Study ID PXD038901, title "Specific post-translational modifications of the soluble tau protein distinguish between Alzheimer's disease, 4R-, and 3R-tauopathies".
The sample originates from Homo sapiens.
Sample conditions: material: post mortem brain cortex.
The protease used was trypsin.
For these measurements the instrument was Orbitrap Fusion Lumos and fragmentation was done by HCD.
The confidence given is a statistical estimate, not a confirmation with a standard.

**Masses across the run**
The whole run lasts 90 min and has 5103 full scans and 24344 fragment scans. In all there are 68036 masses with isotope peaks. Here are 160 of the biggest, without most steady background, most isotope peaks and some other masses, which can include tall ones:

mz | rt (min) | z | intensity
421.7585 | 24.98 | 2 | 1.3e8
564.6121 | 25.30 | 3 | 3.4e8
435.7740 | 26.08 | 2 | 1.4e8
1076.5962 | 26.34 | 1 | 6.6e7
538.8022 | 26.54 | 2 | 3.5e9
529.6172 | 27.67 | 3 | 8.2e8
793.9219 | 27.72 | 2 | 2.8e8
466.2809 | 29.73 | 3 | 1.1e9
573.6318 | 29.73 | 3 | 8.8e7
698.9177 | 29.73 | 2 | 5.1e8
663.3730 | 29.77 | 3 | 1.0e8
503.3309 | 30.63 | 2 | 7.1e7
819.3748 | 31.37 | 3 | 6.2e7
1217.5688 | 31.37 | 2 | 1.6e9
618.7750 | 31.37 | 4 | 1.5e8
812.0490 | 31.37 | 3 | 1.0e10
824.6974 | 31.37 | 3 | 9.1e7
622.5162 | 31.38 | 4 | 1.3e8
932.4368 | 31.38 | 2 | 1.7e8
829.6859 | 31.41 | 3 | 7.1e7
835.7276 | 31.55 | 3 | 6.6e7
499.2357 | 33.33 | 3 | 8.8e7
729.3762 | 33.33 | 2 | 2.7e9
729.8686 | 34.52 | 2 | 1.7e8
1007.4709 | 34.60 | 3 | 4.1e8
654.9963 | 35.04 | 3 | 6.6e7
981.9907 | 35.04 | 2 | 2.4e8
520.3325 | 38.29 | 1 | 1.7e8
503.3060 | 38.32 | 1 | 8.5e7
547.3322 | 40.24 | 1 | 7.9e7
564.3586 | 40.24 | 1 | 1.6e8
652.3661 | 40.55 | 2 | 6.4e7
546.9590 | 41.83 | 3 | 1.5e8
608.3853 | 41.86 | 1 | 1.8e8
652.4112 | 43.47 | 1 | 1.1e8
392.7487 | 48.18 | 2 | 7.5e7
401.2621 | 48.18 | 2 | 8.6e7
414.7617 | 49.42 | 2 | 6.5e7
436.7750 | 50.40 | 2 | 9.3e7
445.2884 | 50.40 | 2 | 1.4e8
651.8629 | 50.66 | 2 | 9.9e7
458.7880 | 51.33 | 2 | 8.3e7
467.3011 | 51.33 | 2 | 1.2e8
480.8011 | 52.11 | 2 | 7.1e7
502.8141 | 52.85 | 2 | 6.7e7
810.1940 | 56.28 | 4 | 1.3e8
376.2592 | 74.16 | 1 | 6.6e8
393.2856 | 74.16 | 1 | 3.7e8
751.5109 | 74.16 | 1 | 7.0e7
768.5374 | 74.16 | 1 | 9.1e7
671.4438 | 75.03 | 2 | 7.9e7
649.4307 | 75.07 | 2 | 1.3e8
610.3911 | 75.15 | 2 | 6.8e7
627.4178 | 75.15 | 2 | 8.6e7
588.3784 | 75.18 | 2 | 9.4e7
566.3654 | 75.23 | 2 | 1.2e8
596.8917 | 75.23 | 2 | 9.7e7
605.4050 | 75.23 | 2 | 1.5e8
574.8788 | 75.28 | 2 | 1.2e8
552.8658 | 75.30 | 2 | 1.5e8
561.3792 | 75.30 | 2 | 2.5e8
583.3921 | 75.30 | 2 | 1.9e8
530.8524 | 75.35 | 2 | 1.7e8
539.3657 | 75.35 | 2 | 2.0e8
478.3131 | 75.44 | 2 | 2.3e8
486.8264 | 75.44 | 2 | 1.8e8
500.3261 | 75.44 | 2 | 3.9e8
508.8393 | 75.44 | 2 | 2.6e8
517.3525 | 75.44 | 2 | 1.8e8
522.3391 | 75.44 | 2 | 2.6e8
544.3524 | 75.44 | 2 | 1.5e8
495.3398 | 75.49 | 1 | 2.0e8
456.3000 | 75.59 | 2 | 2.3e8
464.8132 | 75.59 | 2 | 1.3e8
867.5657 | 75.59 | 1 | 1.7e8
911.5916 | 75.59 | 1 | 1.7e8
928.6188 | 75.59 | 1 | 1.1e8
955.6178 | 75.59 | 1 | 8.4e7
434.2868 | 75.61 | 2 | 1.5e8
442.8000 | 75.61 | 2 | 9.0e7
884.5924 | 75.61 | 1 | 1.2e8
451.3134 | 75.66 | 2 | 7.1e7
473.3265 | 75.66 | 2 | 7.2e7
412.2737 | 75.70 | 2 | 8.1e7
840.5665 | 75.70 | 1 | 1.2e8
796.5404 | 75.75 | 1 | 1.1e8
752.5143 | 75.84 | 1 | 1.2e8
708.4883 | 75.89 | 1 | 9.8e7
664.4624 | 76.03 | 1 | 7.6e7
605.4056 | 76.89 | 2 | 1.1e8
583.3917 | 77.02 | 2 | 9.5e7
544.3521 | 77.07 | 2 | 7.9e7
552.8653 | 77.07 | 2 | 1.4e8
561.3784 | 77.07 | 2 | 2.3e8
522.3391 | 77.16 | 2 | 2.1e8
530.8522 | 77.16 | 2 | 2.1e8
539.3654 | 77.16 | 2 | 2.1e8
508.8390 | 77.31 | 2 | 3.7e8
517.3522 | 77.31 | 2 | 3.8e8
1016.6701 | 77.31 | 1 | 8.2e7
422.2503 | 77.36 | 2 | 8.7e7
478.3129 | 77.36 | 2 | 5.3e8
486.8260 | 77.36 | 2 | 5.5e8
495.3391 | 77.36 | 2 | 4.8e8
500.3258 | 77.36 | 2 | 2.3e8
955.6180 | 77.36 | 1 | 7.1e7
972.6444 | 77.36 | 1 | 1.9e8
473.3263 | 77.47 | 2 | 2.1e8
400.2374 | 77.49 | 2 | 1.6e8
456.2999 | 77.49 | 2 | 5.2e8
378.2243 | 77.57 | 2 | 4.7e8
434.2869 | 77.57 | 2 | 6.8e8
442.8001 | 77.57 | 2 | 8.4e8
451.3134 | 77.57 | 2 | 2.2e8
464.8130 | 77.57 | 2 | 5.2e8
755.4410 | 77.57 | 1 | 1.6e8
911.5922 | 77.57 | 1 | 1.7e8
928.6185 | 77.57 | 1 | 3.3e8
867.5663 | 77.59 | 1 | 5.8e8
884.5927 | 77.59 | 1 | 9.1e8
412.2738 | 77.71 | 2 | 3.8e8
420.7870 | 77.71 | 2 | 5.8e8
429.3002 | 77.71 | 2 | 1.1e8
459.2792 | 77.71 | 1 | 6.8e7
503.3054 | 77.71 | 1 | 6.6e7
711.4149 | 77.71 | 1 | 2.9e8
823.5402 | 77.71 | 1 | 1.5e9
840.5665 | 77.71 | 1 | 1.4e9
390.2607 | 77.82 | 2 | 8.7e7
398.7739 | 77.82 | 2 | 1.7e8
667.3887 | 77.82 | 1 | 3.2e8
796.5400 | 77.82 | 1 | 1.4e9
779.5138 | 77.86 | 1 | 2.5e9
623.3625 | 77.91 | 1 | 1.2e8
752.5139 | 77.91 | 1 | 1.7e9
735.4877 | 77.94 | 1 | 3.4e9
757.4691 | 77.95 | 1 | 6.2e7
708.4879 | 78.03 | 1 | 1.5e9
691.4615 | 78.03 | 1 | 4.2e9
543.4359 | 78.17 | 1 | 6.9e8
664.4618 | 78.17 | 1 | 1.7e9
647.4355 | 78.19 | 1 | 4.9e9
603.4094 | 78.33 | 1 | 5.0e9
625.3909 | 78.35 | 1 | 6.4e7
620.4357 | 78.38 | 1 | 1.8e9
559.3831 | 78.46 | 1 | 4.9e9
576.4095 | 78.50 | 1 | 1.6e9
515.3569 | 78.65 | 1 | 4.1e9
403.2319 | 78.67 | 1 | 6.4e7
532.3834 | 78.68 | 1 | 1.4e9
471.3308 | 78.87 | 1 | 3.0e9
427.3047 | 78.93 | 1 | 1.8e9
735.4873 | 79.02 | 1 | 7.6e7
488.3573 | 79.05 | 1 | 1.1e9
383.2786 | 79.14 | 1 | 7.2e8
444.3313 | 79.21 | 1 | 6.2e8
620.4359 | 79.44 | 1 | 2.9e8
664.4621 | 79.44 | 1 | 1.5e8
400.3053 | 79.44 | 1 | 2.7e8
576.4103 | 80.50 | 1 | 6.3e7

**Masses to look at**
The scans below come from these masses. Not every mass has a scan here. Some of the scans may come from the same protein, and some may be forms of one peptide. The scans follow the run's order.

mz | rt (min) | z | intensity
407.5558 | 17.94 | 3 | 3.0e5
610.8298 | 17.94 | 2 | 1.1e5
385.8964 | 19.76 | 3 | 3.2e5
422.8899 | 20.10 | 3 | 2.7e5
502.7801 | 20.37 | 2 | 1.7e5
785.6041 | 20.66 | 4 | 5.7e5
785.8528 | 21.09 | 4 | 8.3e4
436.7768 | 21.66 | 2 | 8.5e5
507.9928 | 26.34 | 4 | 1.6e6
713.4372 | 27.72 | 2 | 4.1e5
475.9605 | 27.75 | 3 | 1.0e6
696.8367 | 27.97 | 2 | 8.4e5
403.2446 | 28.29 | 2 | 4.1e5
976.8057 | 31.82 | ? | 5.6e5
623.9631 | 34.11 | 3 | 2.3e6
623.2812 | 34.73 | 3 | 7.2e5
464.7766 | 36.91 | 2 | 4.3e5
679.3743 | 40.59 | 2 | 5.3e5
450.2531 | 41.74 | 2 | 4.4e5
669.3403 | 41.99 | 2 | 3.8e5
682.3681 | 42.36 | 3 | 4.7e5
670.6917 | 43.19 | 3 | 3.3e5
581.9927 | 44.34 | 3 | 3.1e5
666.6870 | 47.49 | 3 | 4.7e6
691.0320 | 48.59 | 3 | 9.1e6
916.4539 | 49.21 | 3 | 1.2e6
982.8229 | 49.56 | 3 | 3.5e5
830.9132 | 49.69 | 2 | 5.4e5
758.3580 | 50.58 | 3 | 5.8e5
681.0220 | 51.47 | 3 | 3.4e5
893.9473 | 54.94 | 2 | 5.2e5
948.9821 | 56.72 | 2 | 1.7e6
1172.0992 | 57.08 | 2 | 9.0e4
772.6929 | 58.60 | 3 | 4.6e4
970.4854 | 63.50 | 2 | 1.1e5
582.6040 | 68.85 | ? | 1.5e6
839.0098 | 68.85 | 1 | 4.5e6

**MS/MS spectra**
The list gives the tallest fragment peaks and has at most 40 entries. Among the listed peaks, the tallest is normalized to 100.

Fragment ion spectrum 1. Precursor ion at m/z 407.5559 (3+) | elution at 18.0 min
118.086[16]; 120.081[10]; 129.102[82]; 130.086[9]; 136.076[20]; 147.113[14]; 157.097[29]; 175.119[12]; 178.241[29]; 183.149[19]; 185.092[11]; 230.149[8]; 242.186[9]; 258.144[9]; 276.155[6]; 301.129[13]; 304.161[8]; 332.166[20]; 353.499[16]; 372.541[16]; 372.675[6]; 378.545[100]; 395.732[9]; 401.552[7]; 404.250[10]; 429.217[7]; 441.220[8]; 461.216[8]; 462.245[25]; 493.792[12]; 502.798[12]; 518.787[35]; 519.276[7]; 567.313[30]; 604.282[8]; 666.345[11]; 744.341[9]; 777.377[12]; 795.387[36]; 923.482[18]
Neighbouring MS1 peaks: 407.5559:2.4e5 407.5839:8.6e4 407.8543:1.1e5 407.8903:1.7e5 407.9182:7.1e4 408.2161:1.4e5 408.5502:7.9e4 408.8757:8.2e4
Call: SPLKEFDKEK
Confidence in the match: 99%
What each peak is: 120.081: immonium F | 129.102: y1-H2O | 130.086: y1-NH3 | 147.113: y1 | 157.097: a2 | 185.092: b2 | 258.144: y2-H2O | 276.155: y2 | 378.545: y9+++ | 401.552: precursor-H2O+++ | 404.250: y3 | 462.245: y7++ | 518.787: y8++ | 519.276: y4 | 567.313: y9++ | 666.345: y5 | 777.377: y6-H2O | 795.387: y6 | 923.482: y7

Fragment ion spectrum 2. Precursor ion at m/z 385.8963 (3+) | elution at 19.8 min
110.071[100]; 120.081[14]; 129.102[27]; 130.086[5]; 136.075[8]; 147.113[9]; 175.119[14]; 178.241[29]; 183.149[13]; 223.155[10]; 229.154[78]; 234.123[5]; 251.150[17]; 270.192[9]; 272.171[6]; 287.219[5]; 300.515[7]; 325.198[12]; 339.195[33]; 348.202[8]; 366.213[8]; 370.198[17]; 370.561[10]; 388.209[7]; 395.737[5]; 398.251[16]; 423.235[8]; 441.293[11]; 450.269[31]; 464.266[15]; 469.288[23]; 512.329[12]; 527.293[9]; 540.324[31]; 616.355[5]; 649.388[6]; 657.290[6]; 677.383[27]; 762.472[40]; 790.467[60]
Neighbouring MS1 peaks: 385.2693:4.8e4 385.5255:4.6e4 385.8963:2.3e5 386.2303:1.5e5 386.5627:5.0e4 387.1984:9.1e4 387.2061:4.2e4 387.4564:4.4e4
Call: RLQAAHLHPI
Confidence in the match: 99%
What each peak is: 110.071: immonium H | 223.155: internal HL-CO | 229.154: y2 | 251.150: internal HL | 270.192: b2 | 339.195: b6++ | 348.202: y3-H2O | 366.213: y3 | 388.209: internal HLH | 395.737: b7++ | 398.251: b3 | 441.293: a4 | 464.266: b8++ | 469.288: b4 | 512.329: a5 | 540.324: b5 | 616.355: y5 | 649.388: a6 | 677.383: b6 | 762.472: a7 | 790.467: b7

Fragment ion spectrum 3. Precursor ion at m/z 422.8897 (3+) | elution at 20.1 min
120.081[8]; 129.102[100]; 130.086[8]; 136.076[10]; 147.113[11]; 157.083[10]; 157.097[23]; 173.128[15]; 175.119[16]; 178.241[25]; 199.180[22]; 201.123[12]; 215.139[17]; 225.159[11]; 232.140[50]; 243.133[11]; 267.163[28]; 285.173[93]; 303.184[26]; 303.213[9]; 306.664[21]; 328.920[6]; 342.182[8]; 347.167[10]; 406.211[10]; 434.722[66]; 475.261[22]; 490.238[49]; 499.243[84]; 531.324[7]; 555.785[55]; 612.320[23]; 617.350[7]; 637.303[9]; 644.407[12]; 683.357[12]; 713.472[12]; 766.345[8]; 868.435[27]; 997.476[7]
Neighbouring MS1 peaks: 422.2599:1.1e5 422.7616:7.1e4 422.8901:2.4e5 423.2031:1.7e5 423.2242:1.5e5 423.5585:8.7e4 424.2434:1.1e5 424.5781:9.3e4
Call: (carb)-IIEGGAAHKDGR
Confidence in the match: 90%
What each peak is: 129.102: a1 | 157.097: b1 | 175.119: y1 | 215.139: internal IE-CO | 232.140: y2 | 243.133: internal IE | 306.664: y5++ | 342.182: y6++ | 347.167: y3 | 406.211: y8++ | 434.722: y9++ | 475.261: y4 | 490.238: y10-H2O++ | 499.243: y10++ | 555.785: y11++ | 612.320: y5 | 683.357: y6 | 868.435: y9 | 997.476: y10

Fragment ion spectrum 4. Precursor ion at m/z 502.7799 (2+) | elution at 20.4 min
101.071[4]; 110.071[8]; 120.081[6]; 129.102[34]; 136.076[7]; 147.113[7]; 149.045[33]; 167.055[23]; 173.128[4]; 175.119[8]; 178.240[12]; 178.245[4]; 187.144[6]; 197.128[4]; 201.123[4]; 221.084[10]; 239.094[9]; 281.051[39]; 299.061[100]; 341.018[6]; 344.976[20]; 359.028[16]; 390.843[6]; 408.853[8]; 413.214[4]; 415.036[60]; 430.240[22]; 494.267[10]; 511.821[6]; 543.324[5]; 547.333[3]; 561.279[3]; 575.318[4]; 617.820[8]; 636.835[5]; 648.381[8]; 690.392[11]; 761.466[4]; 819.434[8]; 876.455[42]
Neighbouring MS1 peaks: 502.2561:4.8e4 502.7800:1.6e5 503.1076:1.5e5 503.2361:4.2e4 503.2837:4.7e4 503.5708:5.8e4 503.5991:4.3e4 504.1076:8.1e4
Call: KGEFLPGTR
Confidence in the match: 99%
What each peak is: 120.081: immonium F | 175.119: y1 | 413.214: y4-NH3 | 430.240: y4 | 494.267: precursor-NH3++ | 543.324: y5 | 575.318: b5 | 690.392: y6 | 819.434: y7 | 876.455: y8

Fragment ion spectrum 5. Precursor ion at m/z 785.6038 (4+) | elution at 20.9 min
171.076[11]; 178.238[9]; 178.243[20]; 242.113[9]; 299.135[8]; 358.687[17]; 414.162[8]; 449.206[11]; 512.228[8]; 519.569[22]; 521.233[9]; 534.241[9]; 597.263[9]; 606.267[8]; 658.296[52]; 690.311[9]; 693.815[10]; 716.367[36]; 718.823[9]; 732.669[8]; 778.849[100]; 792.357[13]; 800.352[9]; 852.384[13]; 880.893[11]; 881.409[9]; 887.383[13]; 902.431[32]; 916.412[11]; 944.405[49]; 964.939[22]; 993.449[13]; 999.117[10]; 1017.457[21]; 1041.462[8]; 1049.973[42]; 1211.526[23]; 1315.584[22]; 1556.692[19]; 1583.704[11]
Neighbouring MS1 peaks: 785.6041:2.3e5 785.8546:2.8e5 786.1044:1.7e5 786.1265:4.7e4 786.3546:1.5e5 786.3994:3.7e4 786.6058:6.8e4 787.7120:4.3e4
Call: not identified

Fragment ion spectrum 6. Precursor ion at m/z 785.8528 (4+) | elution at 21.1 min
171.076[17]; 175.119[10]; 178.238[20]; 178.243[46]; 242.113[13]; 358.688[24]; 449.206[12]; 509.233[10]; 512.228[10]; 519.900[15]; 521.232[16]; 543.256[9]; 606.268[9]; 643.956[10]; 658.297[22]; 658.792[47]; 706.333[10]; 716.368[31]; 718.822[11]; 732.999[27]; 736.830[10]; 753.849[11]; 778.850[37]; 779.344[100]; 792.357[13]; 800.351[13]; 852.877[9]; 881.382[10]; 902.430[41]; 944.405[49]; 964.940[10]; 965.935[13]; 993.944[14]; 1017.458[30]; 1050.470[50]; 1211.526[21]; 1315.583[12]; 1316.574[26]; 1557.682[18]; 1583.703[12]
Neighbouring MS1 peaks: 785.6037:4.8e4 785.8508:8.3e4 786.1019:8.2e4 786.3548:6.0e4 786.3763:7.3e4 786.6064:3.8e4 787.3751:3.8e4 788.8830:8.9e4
Call: no confident match

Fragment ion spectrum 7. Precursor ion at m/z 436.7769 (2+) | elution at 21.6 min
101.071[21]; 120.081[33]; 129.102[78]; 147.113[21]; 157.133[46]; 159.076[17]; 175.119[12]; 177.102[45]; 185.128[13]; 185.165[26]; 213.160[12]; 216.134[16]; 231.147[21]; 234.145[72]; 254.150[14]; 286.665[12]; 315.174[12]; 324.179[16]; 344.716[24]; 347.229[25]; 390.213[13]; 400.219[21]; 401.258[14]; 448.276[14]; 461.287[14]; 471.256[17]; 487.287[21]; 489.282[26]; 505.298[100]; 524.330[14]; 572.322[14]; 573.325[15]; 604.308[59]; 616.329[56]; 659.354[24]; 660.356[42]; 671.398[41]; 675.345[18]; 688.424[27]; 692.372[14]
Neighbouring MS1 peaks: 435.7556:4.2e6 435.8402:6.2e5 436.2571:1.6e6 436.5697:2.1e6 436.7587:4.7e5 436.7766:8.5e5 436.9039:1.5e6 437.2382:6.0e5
Call: AIFIRPR
Confidence in the match: 85%
What each peak is: 120.081: immonium F | 157.133: a2 | 175.119: y1 | 185.128: b2 | 344.716: y5++ | 401.258: y6++ | 524.330: y4-NH3 | 671.398: y5-NH3 | 688.424: y5

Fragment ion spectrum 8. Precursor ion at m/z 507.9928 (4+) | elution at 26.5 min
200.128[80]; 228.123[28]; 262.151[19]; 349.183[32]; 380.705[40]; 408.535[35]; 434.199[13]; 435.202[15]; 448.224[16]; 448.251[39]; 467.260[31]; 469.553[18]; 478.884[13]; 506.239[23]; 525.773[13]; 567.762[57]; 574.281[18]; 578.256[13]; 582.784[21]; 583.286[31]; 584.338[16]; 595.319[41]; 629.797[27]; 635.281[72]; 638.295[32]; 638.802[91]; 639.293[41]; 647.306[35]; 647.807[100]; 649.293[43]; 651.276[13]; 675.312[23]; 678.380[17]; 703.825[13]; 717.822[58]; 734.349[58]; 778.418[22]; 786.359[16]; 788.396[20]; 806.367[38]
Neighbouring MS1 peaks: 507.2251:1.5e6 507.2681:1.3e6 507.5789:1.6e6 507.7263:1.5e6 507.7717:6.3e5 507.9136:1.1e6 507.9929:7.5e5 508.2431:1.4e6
Call: REYEIDGRDYHFVSSR
Confidence in the match: 99%
What each peak is: 262.151: y2 | 349.183: y3 | 408.535: y10+++ | 448.224: y7++ | 448.251: y4 | 478.884: b11+++ | 567.762: b9++ | 578.256: b4 | 595.319: y5 | 649.293: b10++ | 717.822: b11++ | 806.367: b6

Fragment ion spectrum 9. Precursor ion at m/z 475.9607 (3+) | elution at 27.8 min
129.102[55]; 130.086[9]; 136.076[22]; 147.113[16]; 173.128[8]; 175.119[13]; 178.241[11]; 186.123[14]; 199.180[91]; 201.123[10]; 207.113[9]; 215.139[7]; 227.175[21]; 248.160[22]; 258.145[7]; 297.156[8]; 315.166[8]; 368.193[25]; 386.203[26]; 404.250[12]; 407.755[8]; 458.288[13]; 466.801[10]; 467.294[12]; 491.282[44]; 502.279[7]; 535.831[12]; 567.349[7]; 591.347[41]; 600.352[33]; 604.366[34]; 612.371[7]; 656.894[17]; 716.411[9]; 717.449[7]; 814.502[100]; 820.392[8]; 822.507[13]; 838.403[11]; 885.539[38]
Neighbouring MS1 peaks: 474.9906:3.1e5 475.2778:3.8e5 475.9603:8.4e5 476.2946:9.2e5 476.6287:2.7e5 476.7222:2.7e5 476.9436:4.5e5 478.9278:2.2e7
Call: LIEGKAPIISGVTK
Confidence in the match: 99%
What each peak is: 129.102: y1-H2O | 130.086: y1-NH3 | 147.113: y1 | 173.128: internal IS-CO | 186.123: internal GK | 199.180: a2 | 201.123: internal IS | 227.175: b2 | 248.160: y2 | 258.145: internal ISG | 297.156: internal EGK-H2O | 315.166: internal EGK | 386.203: internal EGKA | 404.250: y4 | 407.755: y8++ | 491.282: y5 | 535.831: y11++ | 567.349: internal PIISGV | 591.347: y12-H2O++ | 600.352: y12++ | 604.366: y6 | 612.371: b6 | 656.894: y13++ | 717.449: y7 | 814.502: y8 | 822.507: b8 | 885.539: y9

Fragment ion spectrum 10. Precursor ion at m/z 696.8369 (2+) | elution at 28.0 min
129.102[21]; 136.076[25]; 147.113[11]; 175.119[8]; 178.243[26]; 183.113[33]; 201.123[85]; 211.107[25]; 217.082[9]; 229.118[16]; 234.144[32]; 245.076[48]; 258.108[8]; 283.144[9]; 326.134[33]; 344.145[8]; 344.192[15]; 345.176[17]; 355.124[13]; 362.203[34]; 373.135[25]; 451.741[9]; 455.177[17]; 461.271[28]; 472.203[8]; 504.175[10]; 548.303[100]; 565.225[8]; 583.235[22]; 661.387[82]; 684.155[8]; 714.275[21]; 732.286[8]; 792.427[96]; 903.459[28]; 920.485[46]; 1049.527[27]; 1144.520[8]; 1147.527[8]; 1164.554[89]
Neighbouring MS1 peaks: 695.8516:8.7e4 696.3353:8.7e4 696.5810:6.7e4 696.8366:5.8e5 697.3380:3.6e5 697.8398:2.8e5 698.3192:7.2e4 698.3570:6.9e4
Call: EVDEQMLSVQSK
Confidence in the match: 99%
What each peak is: 129.102: y1-H2O | 147.113: y1 | 201.123: a2 | 211.107: b2-H2O | 217.082: internal DE-CO | 229.118: b2 | 234.144: y2 | 245.076: internal DE | 258.108: internal EQ | 326.134: b3-H2O | 344.145: b3 | 344.192: y3-H2O | 345.176: y3-NH3 | 355.124: internal DEQ-H2O | 362.203: y3 | 373.135: internal DEQ | 451.741: y8-H2O++ | 455.177: b4-H2O | 461.271: y4 | 472.203: internal VDEQ | 504.175: internal DEQM | 548.303: y5 | 583.235: b5-H2O | 661.387: y6 | 714.275: b6-H2O | 732.286: b6 | 792.427: y7 | 903.459: y8-NH3 | 920.485: y8 | 1049.527: y9 | 1147.527: y10-NH3 | 1164.554: y10

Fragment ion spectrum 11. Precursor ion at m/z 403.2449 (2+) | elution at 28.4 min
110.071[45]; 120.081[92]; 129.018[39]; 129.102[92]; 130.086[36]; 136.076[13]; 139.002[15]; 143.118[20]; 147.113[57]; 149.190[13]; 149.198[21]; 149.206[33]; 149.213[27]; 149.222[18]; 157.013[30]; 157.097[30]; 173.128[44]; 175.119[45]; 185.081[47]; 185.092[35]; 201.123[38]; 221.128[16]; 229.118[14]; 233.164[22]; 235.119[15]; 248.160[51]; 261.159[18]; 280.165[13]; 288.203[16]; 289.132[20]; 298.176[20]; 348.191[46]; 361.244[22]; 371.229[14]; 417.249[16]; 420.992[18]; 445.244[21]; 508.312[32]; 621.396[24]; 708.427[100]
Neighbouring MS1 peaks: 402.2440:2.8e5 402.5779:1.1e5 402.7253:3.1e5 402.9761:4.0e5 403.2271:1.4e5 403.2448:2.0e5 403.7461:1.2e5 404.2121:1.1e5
Call: PSIFITK
Confidence in the match: 99%
What each peak is: 120.081: immonium F | 129.102: y1-H2O | 130.086: y1-NH3 | 147.113: y1 | 157.097: a2 | 173.128: internal SI-CO | 185.092: b2 | 201.123: internal SI | 233.164: internal IF-CO | 248.160: y2 | 261.159: internal IF | 280.165: b3-H2O | 298.176: b3 | 348.191: internal SIF | 361.244: y3 | 417.249: a4 | 445.244: b4 | 508.312: y4 | 621.396: y5 | 708.427: y6

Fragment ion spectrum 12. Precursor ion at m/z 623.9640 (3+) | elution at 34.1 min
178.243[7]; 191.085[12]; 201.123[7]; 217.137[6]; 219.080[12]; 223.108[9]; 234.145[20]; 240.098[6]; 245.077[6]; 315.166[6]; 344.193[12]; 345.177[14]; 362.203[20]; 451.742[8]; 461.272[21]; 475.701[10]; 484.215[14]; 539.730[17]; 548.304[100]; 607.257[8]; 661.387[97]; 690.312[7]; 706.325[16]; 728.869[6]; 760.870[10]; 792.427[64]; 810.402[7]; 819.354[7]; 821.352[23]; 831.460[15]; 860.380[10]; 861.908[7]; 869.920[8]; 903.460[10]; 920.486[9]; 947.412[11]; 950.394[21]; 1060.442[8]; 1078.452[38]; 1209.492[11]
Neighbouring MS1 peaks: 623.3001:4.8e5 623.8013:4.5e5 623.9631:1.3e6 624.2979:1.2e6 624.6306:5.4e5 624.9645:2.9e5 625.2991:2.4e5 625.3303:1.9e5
Against scan 10, the neutral mass is about 477.21 Da heavier. The peaks in common include scan 10's y2, y3, y4, y5, y6, y7 and y8. Shifted by that mass: that scan's b2 to 706.325 (b6 here), b3 to 821.352 (b7 here), b6 to 1209.492 (b10 here).
Call: MSMKEVDEQMLSVQSK
Confidence in the match: 99%
What each peak is: 191.085: a2 | 201.123: internal LS | 219.080: b2 | 234.145: y2 | 245.077: internal DE | 315.166: internal SVQ | 344.193: y3-H2O | 345.177: y3-NH3 | 362.203: y3 | 451.742: y8-H2O++ | 461.272: y4 | 475.701: b8++ | 539.730: b9++ | 548.304: y5 | 607.257: b5 | 661.387: y6 | 706.325: b6 | 792.427: y7 | 821.352: b7 | 869.920: y15++ | 903.460: y8-NH3 | 920.486: y8 | 950.394: b8 | 1060.442: b9-H2O | 1078.452: b9 | 1209.492: b10

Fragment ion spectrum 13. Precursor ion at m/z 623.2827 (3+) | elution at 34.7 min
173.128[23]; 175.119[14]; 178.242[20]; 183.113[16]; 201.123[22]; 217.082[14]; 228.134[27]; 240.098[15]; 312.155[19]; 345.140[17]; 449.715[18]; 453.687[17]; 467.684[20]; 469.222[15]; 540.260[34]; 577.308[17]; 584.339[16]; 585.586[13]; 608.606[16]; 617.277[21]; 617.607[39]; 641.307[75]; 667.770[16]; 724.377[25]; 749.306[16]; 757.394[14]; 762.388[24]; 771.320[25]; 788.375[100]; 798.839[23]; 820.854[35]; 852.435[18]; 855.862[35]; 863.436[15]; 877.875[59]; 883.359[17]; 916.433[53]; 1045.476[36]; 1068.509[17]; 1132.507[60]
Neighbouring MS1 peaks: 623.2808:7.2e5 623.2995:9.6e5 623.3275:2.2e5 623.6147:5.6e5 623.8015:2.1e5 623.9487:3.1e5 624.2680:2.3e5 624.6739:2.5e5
Call: INVYYNEATGGNYVPR + a potassium ion in place of a proton (+37.956 Da) (site open)
Confidence in the match: 40%
What each peak is: 175.119: y1 | 228.134: b2 | 585.586: y15+++ | 617.277: precursor-H2O+++ | 617.607: precursor-NH3+++ | 762.388: y7 | 771.320: y13++ | 820.854: y14++ | 863.436: y8 | 877.875: y15++

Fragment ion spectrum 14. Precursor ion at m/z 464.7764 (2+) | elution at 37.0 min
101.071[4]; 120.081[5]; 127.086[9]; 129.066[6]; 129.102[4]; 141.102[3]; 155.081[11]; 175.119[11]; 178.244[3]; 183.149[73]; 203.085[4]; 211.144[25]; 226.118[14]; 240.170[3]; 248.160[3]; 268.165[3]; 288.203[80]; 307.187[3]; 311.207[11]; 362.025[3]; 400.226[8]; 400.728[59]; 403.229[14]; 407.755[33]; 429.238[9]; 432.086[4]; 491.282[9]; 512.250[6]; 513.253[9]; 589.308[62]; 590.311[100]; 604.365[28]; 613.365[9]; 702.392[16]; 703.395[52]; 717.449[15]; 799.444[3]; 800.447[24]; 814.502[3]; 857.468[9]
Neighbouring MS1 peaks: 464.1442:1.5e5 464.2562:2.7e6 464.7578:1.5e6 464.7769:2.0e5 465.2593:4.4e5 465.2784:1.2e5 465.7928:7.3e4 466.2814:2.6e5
Call: (carb)-APIISGVTK
Confidence in the match: 40%
What each peak is: 129.102: y1-H2O | 248.160: y2 | 407.755: y8++ | 491.282: y5 | 604.365: y6 | 717.449: y7 | 814.502: y8

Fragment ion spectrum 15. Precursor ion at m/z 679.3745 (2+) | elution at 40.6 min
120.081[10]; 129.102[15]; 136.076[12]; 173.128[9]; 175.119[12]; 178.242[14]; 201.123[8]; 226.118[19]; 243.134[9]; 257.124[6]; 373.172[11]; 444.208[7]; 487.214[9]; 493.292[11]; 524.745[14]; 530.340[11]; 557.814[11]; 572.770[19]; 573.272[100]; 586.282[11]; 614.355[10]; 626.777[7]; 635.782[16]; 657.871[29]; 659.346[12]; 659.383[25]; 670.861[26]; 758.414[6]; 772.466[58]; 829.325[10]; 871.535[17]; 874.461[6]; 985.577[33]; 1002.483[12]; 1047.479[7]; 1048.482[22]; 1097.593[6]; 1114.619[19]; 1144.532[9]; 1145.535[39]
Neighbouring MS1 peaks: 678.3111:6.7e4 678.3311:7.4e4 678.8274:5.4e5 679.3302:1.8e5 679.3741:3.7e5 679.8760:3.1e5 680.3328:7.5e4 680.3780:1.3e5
Call: (carb)-SLENVLEINKR
Confidence in the match: 90%
What each peak is: 175.119: y1 | 226.118: b2-H2O | 243.134: internal LE | 373.172: b3 | 487.214: b4 | 493.292: y8++ | 530.340: y4 | 557.814: y9++ | 586.282: b5 | 614.355: y10++ | 659.383: y5 | 670.861: precursor-NH3++ | 772.466: y6 | 871.535: y7 | 985.577: y8 | 1097.593: y9-NH3 | 1114.619: y9

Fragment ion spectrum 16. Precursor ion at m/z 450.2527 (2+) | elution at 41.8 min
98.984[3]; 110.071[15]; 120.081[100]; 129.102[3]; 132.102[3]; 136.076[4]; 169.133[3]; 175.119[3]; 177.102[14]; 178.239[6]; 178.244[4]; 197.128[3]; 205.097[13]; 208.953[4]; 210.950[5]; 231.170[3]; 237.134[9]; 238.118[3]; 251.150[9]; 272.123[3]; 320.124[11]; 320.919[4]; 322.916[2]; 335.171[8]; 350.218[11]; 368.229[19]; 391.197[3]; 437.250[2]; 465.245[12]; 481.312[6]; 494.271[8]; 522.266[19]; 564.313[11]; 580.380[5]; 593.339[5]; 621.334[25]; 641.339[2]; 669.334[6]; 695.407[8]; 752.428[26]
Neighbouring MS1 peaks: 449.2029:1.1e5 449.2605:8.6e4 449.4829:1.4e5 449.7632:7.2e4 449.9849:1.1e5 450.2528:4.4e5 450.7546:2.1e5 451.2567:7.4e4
Call: FGDVLHVI
Confidence in the match: 99%
What each peak is: 110.071: immonium H | 120.081: immonium F | 132.102: y1 | 177.102: a2 | 205.097: b2 | 231.170: y2 | 237.134: internal HV | 251.150: internal LH | 272.123: internal GDV | 320.124: b3 | 335.171: b6++ | 350.218: y3-H2O | 368.229: y3 | 465.245: internal DVLH | 481.312: y4 | 580.380: y5 | 641.339: a6 | 669.334: b6 | 695.407: y6 | 752.428: y7

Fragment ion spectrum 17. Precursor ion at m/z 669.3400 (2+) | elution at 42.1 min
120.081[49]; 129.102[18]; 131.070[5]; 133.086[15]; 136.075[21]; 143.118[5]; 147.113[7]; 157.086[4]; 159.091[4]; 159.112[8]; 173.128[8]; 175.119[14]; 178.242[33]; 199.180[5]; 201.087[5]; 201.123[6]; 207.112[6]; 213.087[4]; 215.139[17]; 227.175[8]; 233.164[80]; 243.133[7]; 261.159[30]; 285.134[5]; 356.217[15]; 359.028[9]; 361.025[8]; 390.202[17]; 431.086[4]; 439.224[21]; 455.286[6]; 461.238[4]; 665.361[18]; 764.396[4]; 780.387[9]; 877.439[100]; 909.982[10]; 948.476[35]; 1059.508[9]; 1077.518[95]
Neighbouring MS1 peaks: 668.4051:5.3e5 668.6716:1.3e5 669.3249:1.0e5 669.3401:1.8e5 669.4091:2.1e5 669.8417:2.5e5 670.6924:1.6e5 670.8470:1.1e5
Call: FIEAPDFETLR
Confidence in the match: 99%
What each peak is: 120.081: immonium F | 175.119: y1 | 201.087: internal EA | 213.087: internal PD | 215.139: internal TL | 233.164: a2 | 243.133: internal IE | 261.159: b2 | 390.202: b3 | 439.224: y7++ | 461.238: b4 | 665.361: y5 | 780.387: y6 | 877.439: y7 | 948.476: y8 | 1059.508: y9-H2O | 1077.518: y9

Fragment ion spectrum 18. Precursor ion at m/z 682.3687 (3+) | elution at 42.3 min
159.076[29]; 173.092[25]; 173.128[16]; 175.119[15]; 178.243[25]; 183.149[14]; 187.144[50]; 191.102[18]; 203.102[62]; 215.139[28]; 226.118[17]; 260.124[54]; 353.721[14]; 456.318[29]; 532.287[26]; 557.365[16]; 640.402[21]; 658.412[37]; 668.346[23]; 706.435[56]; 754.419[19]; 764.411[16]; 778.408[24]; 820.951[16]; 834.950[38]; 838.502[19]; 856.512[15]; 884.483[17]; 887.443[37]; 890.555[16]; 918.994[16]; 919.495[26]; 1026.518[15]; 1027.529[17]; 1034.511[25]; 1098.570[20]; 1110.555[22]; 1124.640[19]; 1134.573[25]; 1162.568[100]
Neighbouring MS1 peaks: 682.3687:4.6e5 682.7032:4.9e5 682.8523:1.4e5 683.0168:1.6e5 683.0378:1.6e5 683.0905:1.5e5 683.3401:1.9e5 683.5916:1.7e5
Call: TLKLTTPTYGDLNHLVSAT
Confidence in the match: 99%
What each peak is: 159.076: internal SA | 173.092: y2-H2O | 187.144: a2 | 191.102: y2 | 203.102: internal TT | 215.139: b2 | 260.124: y3-H2O | 456.318: b4 | 557.365: b5 | 640.402: b6-H2O | 658.412: b6 | 778.408: b14++ | 834.950: b15++ | 838.502: b8-H2O | 856.512: b8 | 884.483: b16++ | 918.994: b17-H2O++ | 919.495: b17-NH3++ | 1026.518: y10 | 1027.529: y10 iso1

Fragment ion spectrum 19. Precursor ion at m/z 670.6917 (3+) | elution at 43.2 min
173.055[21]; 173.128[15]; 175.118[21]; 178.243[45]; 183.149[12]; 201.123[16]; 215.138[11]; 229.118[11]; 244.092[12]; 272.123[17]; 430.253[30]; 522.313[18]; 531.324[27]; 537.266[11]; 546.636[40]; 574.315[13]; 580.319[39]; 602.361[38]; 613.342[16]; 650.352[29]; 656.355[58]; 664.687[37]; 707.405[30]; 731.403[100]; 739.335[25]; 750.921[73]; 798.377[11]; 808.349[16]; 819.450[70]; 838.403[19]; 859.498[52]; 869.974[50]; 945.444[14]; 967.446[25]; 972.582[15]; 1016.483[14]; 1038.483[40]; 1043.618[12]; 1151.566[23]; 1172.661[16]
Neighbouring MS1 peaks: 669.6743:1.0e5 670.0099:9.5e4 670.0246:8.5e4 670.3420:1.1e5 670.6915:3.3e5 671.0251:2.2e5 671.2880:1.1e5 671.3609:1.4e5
Call: (carb)-EVTHSAAVEALKEAGSIVR
Confidence in the match: 80%
What each peak is: 173.055: b1 | 173.128: internal VT-CO | 175.118: y1 | 201.123: internal VT | 229.118: internal VE | 272.123: b2 | 430.253: y8++ | 522.313: y10++ | 531.324: y5 | 546.636: y16+++ | 580.319: y17+++ | 602.361: y6 | 613.342: y18+++ | 664.687: precursor-H2O+++ | 707.405: y14++ | 731.403: y7 | 739.335: b7 | 750.921: y15++ | 819.450: y16++ | 838.403: b8 | 859.498: y8 | 869.974: y17++ | 967.446: b9 | 972.582: y9 | 1038.483: b10 | 1043.618: y10 | 1151.566: b11 | 1172.661: y11

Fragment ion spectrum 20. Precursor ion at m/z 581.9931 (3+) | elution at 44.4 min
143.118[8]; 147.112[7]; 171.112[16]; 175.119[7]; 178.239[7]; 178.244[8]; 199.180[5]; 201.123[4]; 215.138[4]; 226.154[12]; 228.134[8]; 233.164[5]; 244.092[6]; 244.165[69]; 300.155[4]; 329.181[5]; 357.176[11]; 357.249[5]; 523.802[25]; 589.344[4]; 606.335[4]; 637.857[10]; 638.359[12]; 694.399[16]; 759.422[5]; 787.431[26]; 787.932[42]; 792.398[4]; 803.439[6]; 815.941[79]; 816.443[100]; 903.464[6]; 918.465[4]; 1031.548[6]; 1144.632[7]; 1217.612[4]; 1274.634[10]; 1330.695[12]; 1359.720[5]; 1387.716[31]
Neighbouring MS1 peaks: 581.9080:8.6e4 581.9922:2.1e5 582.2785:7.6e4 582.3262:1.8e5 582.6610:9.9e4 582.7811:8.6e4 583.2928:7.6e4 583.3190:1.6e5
Call: LGGEILDYRDLAALPK
Confidence in the match: 99%
What each peak is: 143.118: a2 | 147.112: y1 | 171.112: b2 | 226.154: y2-H2O | 228.134: b3 | 244.092: internal GGE | 244.165: y2 | 300.155: internal GEI | 329.181: a4 | 357.176: b4 | 357.249: y3 | 523.802: y9++ | 637.857: y11++ | 638.359: y11++ iso1 | 694.399: y12++ | 787.431: y14++ | 787.932: y14++ iso1 | 815.941: y15++ | 816.443: y15++ iso1 | 1359.720: a13 | 1387.716: b13

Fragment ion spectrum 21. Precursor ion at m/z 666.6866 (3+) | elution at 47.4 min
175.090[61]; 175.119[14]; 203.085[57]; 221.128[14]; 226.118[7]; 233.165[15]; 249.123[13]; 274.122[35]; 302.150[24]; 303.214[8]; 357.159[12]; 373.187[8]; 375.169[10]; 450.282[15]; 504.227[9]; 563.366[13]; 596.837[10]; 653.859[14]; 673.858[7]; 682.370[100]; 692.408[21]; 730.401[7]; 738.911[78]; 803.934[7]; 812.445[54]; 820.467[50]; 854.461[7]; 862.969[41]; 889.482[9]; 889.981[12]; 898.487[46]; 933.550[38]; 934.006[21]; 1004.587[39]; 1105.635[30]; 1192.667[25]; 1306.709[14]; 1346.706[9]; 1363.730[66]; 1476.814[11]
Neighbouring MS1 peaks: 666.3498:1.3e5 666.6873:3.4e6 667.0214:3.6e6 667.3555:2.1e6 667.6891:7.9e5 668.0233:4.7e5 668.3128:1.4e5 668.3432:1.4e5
Call: MAATFIGNSTAIQELFKR
Confidence in the match: 99%
What each peak is: 175.090: a2 | 175.119: y1 | 203.085: b2 | 221.128: internal TF-CO | 249.123: internal TF | 274.122: b3 | 303.214: y2 | 357.159: b4-H2O | 375.169: b4 | 450.282: y3 | 504.227: b5-H2O | 563.366: y4 | 596.837: y10++ | 653.859: y11++ | 673.858: y12-NH3++ | 682.370: y12++ | 692.408: y5 | 730.401: y13-NH3++ | 738.911: y13++ | 803.934: y14-NH3++ | 812.445: y14++ | 820.467: y6 | 854.461: y15-NH3++ | 862.969: y15++ | 889.482: y16-H2O++ | 889.981: y16-NH3++ | 898.487: y16++ | 933.550: y7 | 934.006: y17++ | 1004.587: y8 | 1105.635: y9 | 1192.667: y10 | 1306.709: y11 | 1346.706: y12-NH3 | 1363.730: y12 | 1476.814: y13

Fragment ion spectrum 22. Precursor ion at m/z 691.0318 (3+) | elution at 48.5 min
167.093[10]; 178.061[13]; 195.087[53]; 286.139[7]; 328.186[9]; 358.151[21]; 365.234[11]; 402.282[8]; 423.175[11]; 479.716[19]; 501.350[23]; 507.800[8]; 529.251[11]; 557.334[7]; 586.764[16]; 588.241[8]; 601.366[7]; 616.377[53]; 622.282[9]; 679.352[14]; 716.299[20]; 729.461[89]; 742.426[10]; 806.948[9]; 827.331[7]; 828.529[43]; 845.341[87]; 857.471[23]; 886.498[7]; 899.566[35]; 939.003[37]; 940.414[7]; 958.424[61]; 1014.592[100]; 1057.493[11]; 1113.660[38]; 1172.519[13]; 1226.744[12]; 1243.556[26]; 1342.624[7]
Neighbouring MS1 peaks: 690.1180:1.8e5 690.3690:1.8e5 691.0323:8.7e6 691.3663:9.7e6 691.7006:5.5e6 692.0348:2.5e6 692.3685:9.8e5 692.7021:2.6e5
Call: GHYTEGAELVDAVLDVVRK
Confidence in the match: 99%
What each peak is: 167.093: a2 | 195.087: b2 | 286.139: internal VDA | 328.186: internal LVD | 358.151: b3 | 365.234: y6++ | 402.282: y3 | 423.175: b8++ | 479.716: b9++ | 501.350: y4 | 507.800: y9++ | 529.251: b10++ | 557.334: y10++ | 586.764: b11++ | 588.241: b5 | 616.377: y5 | 622.282: b12++ | 716.299: b7 | 729.461: y6 | 742.426: y14++ | 806.948: y15++ | 827.331: b8-H2O | 828.529: y7 | 845.341: b8 | 857.471: y16++ | 899.566: y8 | 939.003: y17++ | 940.414: b9-H2O | 958.424: b9 | 1014.592: y9 | 1057.493: b10 | 1113.660: y10 | 1172.519: b11 | 1226.744: y11 | 1243.556: b12 | 1342.624: b13

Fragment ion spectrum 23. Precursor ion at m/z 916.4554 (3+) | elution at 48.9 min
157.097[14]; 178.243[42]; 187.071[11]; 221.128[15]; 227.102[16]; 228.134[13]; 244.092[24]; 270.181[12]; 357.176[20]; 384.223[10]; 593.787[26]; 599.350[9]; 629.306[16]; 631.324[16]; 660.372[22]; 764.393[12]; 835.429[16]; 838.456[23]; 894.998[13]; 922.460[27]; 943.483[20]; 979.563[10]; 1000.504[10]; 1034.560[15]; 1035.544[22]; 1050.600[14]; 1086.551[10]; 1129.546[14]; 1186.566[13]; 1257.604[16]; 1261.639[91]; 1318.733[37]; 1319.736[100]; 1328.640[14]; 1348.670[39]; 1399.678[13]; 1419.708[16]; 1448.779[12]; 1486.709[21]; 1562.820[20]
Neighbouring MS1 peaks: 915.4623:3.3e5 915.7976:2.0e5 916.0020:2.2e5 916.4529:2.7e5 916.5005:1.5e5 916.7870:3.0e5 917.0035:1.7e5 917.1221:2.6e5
Call: RLSLESEGAGEGAAASPELSALEEAFR
Confidence in the match: 99%
What each peak is: 187.071: internal EG | 227.102: internal PE | 244.092: internal GEG | 593.787: b12++ | 599.350: b5 | 629.306: b13++ | 631.324: y11++ | 764.393: y6 | 835.429: y7 | 922.460: y8 | 943.483: b9 | 1000.504: b10 | 1035.544: y9 | 1129.546: b11 | 1186.566: b12 | 1257.604: b13 | 1261.639: y11 | 1328.640: b14 | 1348.670: y12 | 1399.678: b15 | 1419.708: y13 | 1486.709: b16

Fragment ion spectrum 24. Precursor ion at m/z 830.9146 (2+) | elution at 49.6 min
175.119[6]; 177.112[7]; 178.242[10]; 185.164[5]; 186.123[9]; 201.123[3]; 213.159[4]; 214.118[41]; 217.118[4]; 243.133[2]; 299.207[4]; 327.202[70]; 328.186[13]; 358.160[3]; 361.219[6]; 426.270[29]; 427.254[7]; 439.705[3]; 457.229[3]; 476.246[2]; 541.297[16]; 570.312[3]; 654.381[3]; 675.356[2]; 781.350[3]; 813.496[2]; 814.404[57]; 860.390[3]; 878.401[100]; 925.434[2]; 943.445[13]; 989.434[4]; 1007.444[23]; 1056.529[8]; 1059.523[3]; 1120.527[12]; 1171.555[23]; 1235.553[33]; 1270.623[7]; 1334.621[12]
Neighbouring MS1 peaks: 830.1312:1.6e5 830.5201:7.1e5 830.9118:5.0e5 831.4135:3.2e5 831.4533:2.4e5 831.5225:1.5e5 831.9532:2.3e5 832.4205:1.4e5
Call: (carb)-AVLVDLEPGTM(ox)DSVR
Confidence in the match: 70%
Competing matches: (carb)-AVLVDLEP(ox)GTMDSVR (prob. 15%)
Localization is not certain.
What each peak is for the leading candidate: 175.119: y1 | 185.164: internal VL-CO | 186.123: a2 | 213.159: internal VL | 214.118: b2 | 243.133: internal LE | 299.207: a3 | 327.202: b3 | 328.186: internal LVD | 358.160: internal DLE | 361.219: y3 | 426.270: b4 | 427.254: internal VLVD | 439.705: y8++ | 457.229: internal VDLE | 476.246: y4 | 541.297: b5 | 654.381: b6 | 781.350: y7 | 814.404: y8-CH4SO | 860.390: y8-H2O | 878.401: y8 | 943.445: y9-CH4SO | 989.434: y9-H2O | 1007.444: y9 | 1056.529: y10-CH4SO | 1120.527: y10 | 1171.555: y11-CH4SO | 1235.553: y11 | 1270.623: y12-CH4SO | 1334.621: y12

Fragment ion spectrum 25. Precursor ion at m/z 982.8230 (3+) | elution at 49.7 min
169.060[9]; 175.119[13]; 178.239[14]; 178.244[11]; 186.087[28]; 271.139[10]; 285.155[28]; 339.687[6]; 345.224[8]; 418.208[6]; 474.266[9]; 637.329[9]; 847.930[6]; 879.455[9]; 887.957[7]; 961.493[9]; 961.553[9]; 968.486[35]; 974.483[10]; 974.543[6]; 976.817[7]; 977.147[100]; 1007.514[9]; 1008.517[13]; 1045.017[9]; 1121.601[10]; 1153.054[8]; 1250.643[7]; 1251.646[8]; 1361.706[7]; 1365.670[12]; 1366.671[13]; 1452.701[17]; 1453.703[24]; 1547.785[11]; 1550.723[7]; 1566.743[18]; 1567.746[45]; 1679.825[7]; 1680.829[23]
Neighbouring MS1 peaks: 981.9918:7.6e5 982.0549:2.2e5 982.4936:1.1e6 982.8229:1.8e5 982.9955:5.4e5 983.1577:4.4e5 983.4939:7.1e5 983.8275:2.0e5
Call: (carb)-RLSLESEGAGEGAAASPELSALEEAFRR
Confidence in the match: 35%
What each peak is: 175.119: y1 | 186.087: internal GAG | 271.139: internal GAAA | 339.687: y5++ | 887.957: y17++ | 968.486: b9-H2O | 976.817: precursor-H2O+++ | 977.147: precursor-NH3+++ | 1045.017: y21++ | 1153.054: y23++ | 1365.670: y27-NH3++

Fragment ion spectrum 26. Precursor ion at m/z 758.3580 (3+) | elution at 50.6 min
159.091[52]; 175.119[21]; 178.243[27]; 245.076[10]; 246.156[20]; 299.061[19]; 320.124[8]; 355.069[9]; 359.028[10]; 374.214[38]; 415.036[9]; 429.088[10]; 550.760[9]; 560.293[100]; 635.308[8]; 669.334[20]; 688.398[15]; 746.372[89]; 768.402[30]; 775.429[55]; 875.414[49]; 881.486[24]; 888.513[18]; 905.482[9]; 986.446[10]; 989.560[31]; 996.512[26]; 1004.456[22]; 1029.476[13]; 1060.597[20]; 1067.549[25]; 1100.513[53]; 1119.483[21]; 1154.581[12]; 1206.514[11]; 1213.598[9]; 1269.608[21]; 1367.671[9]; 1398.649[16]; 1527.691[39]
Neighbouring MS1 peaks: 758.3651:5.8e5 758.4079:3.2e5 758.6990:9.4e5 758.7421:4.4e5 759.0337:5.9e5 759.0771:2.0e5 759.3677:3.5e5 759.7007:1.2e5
Call: FGDVLHVIDASDEEWWQAR
Confidence in the match: 99%
What each peak is: 159.091: immonium W | 175.119: y1 | 245.076: internal DE | 246.156: y2 | 320.124: b3 | 374.214: y3 | 560.293: y4 | 635.308: b12++ | 669.334: b6 | 746.372: y5 | 768.402: b7 | 875.414: y6 | 881.486: b8 | 986.446: y7-H2O | 996.512: b9 | 1004.456: y7 | 1067.549: b10 | 1119.483: y8 | 1154.581: b11 | 1206.514: y9 | 1269.608: b12 | 1398.649: b13 | 1527.691: b14
Likely co-fragmented peptide: FVTHVSDWGALATISTLEAVR, 3+, precursor 758.40. Ions: 688.398: y6 | 775.429: y7 | 888.513: y8 | 989.560: y9 | 1029.476: b9 | 1060.597: y10 | 1100.513: b10 | 1213.598: b11

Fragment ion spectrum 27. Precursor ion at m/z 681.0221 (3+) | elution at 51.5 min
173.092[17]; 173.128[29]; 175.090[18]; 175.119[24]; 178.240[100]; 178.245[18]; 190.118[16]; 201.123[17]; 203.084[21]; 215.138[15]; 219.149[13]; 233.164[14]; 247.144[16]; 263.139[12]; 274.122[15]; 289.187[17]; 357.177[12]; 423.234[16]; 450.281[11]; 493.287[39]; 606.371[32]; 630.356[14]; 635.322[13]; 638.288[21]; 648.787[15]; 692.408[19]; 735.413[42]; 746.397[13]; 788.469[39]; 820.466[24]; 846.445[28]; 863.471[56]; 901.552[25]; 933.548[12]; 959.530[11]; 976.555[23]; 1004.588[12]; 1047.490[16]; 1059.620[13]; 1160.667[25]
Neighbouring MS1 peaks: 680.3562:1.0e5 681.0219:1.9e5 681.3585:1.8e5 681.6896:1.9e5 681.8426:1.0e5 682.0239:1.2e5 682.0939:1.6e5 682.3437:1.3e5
Against scan 21, this peptide measures about 43.01 Da heavier. Shared peaks include that scan's b2, b3 and y1. Moved by the same mass: that scan's y3 to 493.287, y4 to 606.371, y5 to 735.413, y6 to 863.471, y7 to 976.555.
Call: MAATFIGNSTAIQELFK(carb)R
Confidence in the match: 90%
What each peak is: 173.092: internal AT | 175.090: a2 | 175.119: y1 | 203.084: b2 | 274.122: b3 | 423.234: y6-H2O++ | 493.287: y3 | 606.371: y4 | 635.322: b6 | 735.413: y5 | 846.445: y6-NH3 | 863.471: y6 | 959.530: y7-NH3 | 976.555: y7 | 1047.490: b11-H2O

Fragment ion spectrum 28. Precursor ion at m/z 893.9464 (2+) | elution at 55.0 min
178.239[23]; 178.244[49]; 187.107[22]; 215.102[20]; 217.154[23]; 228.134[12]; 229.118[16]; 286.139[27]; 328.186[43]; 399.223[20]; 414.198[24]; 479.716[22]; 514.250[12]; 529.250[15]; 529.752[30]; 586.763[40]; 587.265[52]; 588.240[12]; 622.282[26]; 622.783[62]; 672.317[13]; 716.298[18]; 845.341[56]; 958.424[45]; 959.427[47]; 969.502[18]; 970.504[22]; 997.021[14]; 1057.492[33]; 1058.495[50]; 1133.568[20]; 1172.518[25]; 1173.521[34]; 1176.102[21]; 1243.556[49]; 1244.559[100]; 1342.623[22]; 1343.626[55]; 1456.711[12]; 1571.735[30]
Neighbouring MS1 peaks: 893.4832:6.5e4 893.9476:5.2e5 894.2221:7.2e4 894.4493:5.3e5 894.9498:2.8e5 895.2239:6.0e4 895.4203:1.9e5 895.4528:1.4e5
Against scan 22, the neutral mass is about 284.20 Da lighter. Shared peaks include that scan's b9++, b10, b10++, b11, b11++, b12, b12++ and b13. Moved by the same mass: that scan's y4 to 217.154 (y2 here).
Call: GHYTEGAELVDAVLDVV
Confidence in the match: 99%
What each peak is: 217.154: y2 | 286.139: internal VDA | 328.186: internal LVD | 399.223: internal LVDA | 479.716: b9++ | 529.250: b10++ | 586.763: b11++ | 587.265: b11++ iso1 | 588.240: b5 | 622.282: b12++ | 716.298: b7 | 845.341: b8 | 958.424: b9 | 959.427: b9 iso1 | 1057.492: b10 | 1172.518: b11 | 1173.521: b11 iso1 | 1243.556: b12 | 1342.623: b13

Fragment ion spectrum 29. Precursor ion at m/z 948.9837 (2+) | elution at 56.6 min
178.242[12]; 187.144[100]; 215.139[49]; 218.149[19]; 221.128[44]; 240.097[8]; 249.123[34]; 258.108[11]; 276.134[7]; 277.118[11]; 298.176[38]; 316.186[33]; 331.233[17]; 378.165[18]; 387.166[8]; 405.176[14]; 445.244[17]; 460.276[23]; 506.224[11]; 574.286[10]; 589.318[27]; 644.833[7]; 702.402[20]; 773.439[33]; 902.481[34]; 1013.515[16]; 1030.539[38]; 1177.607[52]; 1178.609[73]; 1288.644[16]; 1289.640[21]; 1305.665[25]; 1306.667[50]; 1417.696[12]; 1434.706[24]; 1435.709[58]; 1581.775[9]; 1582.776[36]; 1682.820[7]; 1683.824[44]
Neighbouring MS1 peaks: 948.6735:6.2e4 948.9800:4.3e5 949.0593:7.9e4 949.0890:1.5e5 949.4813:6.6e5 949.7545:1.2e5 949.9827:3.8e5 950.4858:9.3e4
Call: TITFEQFQEALEELAK
Confidence in the match: 99%
What each peak is: 187.144: a2 | 215.139: b2 | 218.149: y2 | 221.128: internal TF-CO | 240.097: internal EQ-H2O | 249.123: internal TF | 258.108: internal EQ | 276.134: internal QF | 277.118: internal FE | 298.176: b3-H2O | 316.186: b3 | 331.233: y3 | 378.165: internal TFE | 387.166: internal FEQ-H2O | 405.176: internal FEQ | 445.244: b4-H2O | 460.276: y4 | 506.224: internal TFEQ | 574.286: b5-H2O | 589.318: y5 | 702.402: y6 | 773.439: y7 | 902.481: y8 | 1013.515: y9-NH3 | 1030.539: y9 | 1177.607: y10 | 1178.609: y10 iso1 | 1288.644: y11-NH3 | 1289.640: y11-NH3 iso1 | 1305.665: y11 | 1434.706: y12 | 1581.775: y13 | 1682.820: y14

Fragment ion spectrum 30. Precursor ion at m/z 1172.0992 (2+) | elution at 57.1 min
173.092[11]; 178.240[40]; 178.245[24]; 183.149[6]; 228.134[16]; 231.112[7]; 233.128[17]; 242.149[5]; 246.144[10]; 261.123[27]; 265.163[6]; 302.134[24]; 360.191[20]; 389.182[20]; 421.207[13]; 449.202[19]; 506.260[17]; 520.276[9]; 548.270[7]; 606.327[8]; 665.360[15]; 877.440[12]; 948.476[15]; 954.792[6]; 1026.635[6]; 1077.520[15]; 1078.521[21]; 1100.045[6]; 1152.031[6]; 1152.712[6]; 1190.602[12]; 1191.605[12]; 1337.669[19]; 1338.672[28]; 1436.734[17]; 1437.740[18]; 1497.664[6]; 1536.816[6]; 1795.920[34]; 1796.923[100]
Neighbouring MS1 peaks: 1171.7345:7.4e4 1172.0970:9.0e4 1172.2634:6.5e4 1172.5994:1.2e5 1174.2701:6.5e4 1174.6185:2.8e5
Against scan 17, the neutral mass is about 1005.52 Da heavier. The peaks in common include scan 17's y5, y7, y8 and y9.
Call: TAEFVPYVVFIEAPDFETLR
Confidence in the match: 99%
What each peak is: 173.092: b2 | 302.134: b3 | 360.191: internal VPY | 421.207: a4 | 449.202: b4 | 520.276: a5 | 548.270: b5 | 606.327: internal PYVVF | 665.360: y5 | 877.440: y7 | 948.476: y8 | 1077.520: y9 | 1190.602: y10 | 1191.605: y10 iso1 | 1337.669: y11 | 1338.672: y11 iso1 | 1436.734: y12 | 1437.740: y12 iso1 | 1795.920: y15

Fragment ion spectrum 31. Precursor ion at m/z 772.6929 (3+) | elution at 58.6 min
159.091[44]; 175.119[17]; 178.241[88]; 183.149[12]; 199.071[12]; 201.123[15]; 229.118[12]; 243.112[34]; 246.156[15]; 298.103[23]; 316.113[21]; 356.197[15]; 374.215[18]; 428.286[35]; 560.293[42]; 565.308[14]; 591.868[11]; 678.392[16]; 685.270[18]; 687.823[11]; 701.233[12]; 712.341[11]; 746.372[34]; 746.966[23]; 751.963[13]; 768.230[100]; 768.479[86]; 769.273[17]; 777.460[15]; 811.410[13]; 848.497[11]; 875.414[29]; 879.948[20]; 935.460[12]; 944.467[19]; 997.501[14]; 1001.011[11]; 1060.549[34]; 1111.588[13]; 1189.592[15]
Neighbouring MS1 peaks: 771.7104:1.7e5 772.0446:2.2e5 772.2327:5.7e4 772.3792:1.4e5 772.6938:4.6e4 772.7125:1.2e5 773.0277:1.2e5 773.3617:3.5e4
Call: (carb)-FGDVLHVIDASDEEWWQAR
Confidence in the match: 30%
What each peak is: 159.091: immonium W | 175.119: y1 | 246.156: y2 | 374.215: y3 | 560.293: y4 | 712.341: b6 | 746.372: y5 | 811.410: b7 | 875.414: y6

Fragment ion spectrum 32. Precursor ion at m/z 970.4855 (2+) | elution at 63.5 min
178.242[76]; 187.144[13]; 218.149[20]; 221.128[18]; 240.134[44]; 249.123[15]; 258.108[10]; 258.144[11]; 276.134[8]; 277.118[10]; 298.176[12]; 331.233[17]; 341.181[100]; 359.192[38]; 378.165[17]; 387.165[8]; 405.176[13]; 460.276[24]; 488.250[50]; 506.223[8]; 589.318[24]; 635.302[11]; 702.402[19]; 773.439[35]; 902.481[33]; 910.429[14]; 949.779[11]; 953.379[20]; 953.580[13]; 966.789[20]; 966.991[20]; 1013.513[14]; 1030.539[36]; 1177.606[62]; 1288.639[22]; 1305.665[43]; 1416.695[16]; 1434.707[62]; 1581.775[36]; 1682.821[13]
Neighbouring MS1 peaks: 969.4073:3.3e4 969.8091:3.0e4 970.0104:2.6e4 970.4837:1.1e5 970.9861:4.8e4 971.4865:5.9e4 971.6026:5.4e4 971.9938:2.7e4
Relative to scan 29, this peptide measures about 43.00 Da heavier. Shared peaks include scan 29's y7, y8, y9, y10, y11, y12, y13 and y14. Shifted by that mass: that scan's b2 to 258.144, b3 to 359.192.
Call: (carb)-TITFEQFQEALEELAK
Confidence in the match: 90%
What each peak is: 218.149: y2 | 221.128: internal TF-CO | 240.134: b2-H2O | 249.123: internal TF | 258.108: internal EQ | 258.144: b2 | 276.134: internal QF | 277.118: internal FE | 331.233: y3 | 341.181: b3-H2O | 359.192: b3 | 378.165: internal TFE | 387.165: internal FEQ-H2O | 405.176: internal FEQ | 460.276: y4 | 488.250: b4-H2O | 506.223: internal TFEQ | 589.318: y5 | 635.302: b5 | 702.402: y6 | 773.439: y7 | 902.481: y8 | 910.429: b7 | 1013.513: y9-NH3 | 1030.539: y9 | 1177.606: y10 | 1288.639: y11-NH3 | 1305.665: y11 | 1416.695: y12-H2O | 1434.707: y12 | 1581.775: y13 | 1682.821: y14

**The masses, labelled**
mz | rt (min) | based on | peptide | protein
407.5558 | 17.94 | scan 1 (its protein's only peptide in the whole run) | SPLKEFDKEK | MLC1 (rests on one peptide)
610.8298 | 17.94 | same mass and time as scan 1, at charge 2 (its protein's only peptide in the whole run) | SPLKEFDKEK | MLC1 (rests on one peptide)
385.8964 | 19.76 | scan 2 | RLQAAHLHPI | DLG4
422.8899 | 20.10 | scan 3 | (carb)-IIEGGAAHKDGR | DLG4
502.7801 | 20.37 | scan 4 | KGEFLPGTR | NOVA2
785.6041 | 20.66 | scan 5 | unlabelled | -
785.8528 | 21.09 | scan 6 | unlabelled | -
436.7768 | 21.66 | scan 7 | AIFIRPR | DLG4
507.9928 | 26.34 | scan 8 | REYEIDGRDYHFVSSR | DLG4
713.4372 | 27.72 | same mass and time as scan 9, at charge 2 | LIEGKAPIISGVTK | TPPP
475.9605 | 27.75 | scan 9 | LIEGKAPIISGVTK | TPPP
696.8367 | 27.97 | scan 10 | EVDEQMLSVQSK | TUBB4A
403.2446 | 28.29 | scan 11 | PSIFITK | DLG4
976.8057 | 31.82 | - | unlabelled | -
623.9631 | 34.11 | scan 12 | MSMKEVDEQMLSVQSK | TUBB4A
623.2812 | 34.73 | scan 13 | INVYYNEATGGNYVPR + a potassium ion in place of a proton (+37.956 Da) (site open) (only a guess) | TUBB4A, if the peptide is right
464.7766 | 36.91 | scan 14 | (carb)-APIISGVTK (only a guess) | TPPP, if the peptide is right
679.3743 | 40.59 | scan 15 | (carb)-SLENVLEINKR | DLG4
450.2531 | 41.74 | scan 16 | FGDVLHVI | DLG4
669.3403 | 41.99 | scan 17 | FIEAPDFETLR | MPP2
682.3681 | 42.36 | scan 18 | TLKLTTPTYGDLNHLVSAT | TUBB4A (or a close relative)
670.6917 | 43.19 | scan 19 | (carb)-EVTHSAAVEALKEAGSIVR (uncertain) | DLG4, if the peptide is right
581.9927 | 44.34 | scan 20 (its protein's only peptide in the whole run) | LGGEILDYRDLAALPK | ABLIM2 (rests on one peptide)
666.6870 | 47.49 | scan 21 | MAATFIGNSTAIQELFKR | TUBB4A
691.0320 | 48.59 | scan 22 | GHYTEGAELVDAVLDVVRK | TUBB4A (or a close relative)
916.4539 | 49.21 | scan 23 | RLSLESEGAGEGAAASPELSALEEAFR | TPPP
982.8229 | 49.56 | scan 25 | (carb)-RLSLESEGAGEGAAASPELSALEEAFRR (only a guess) | TPPP, if the peptide is right
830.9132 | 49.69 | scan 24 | (carb)-AVLVDLEPGTM(ox)DSVR (site uncertain) | TUBB4A (or a close relative)
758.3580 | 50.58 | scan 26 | FGDVLHVIDASDEEWWQAR | DLG4
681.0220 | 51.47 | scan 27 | MAATFIGNSTAIQELFK(carb)R | TUBB4A
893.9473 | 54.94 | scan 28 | GHYTEGAELVDAVLDVV | TUBB4A (or a close relative)
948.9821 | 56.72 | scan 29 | TITFEQFQEALEELAK | TPPP
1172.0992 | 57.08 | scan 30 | TAEFVPYVVFIEAPDFETLR | MPP2
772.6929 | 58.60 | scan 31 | (carb)-FGDVLHVIDASDEEWWQAR (only a guess) | DLG4, if the peptide is right
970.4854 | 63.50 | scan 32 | (carb)-TITFEQFQEALEELAK | TPPP
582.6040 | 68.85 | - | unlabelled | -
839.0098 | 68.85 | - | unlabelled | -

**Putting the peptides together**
- Scans 2, 3, 7, 8, 11, 15, 16 and 26: 8 peptides of Disks large homolog 4 (DLG4, P78352). These scans cover residues 92-98, 194-205, 456-474, 571-586 and 637-664 of its 724 residues. Scans 19 and 31 may belong here too.
- Scans 9, 23, 29 and 32: 3 peptides of Tubulin polymerization-promoting protein (TPPP, O94811). These scans cover residues 30-56, 110-125 and 143-156 of its 219 residues. Scans 14 and 25 may belong here too.
- Scans 10, 12, 18, 21, 22, 24, 27 and 28: 7 peptides of Tubulin beta-4A chain (TUBB4A, P04350). These scans cover residues 63-77, 104-122, 214-232, 321-336 and 363-380 of its 444 residues. 4 of the peptides could also come from a close relative. Scan 13 may belong here too.
- Scans 17 and 30: 2 peptides of MAGUK p55 subfamily member 2 (MPP2, Q14168). These scans cover residues 482-501 of its 576 residues.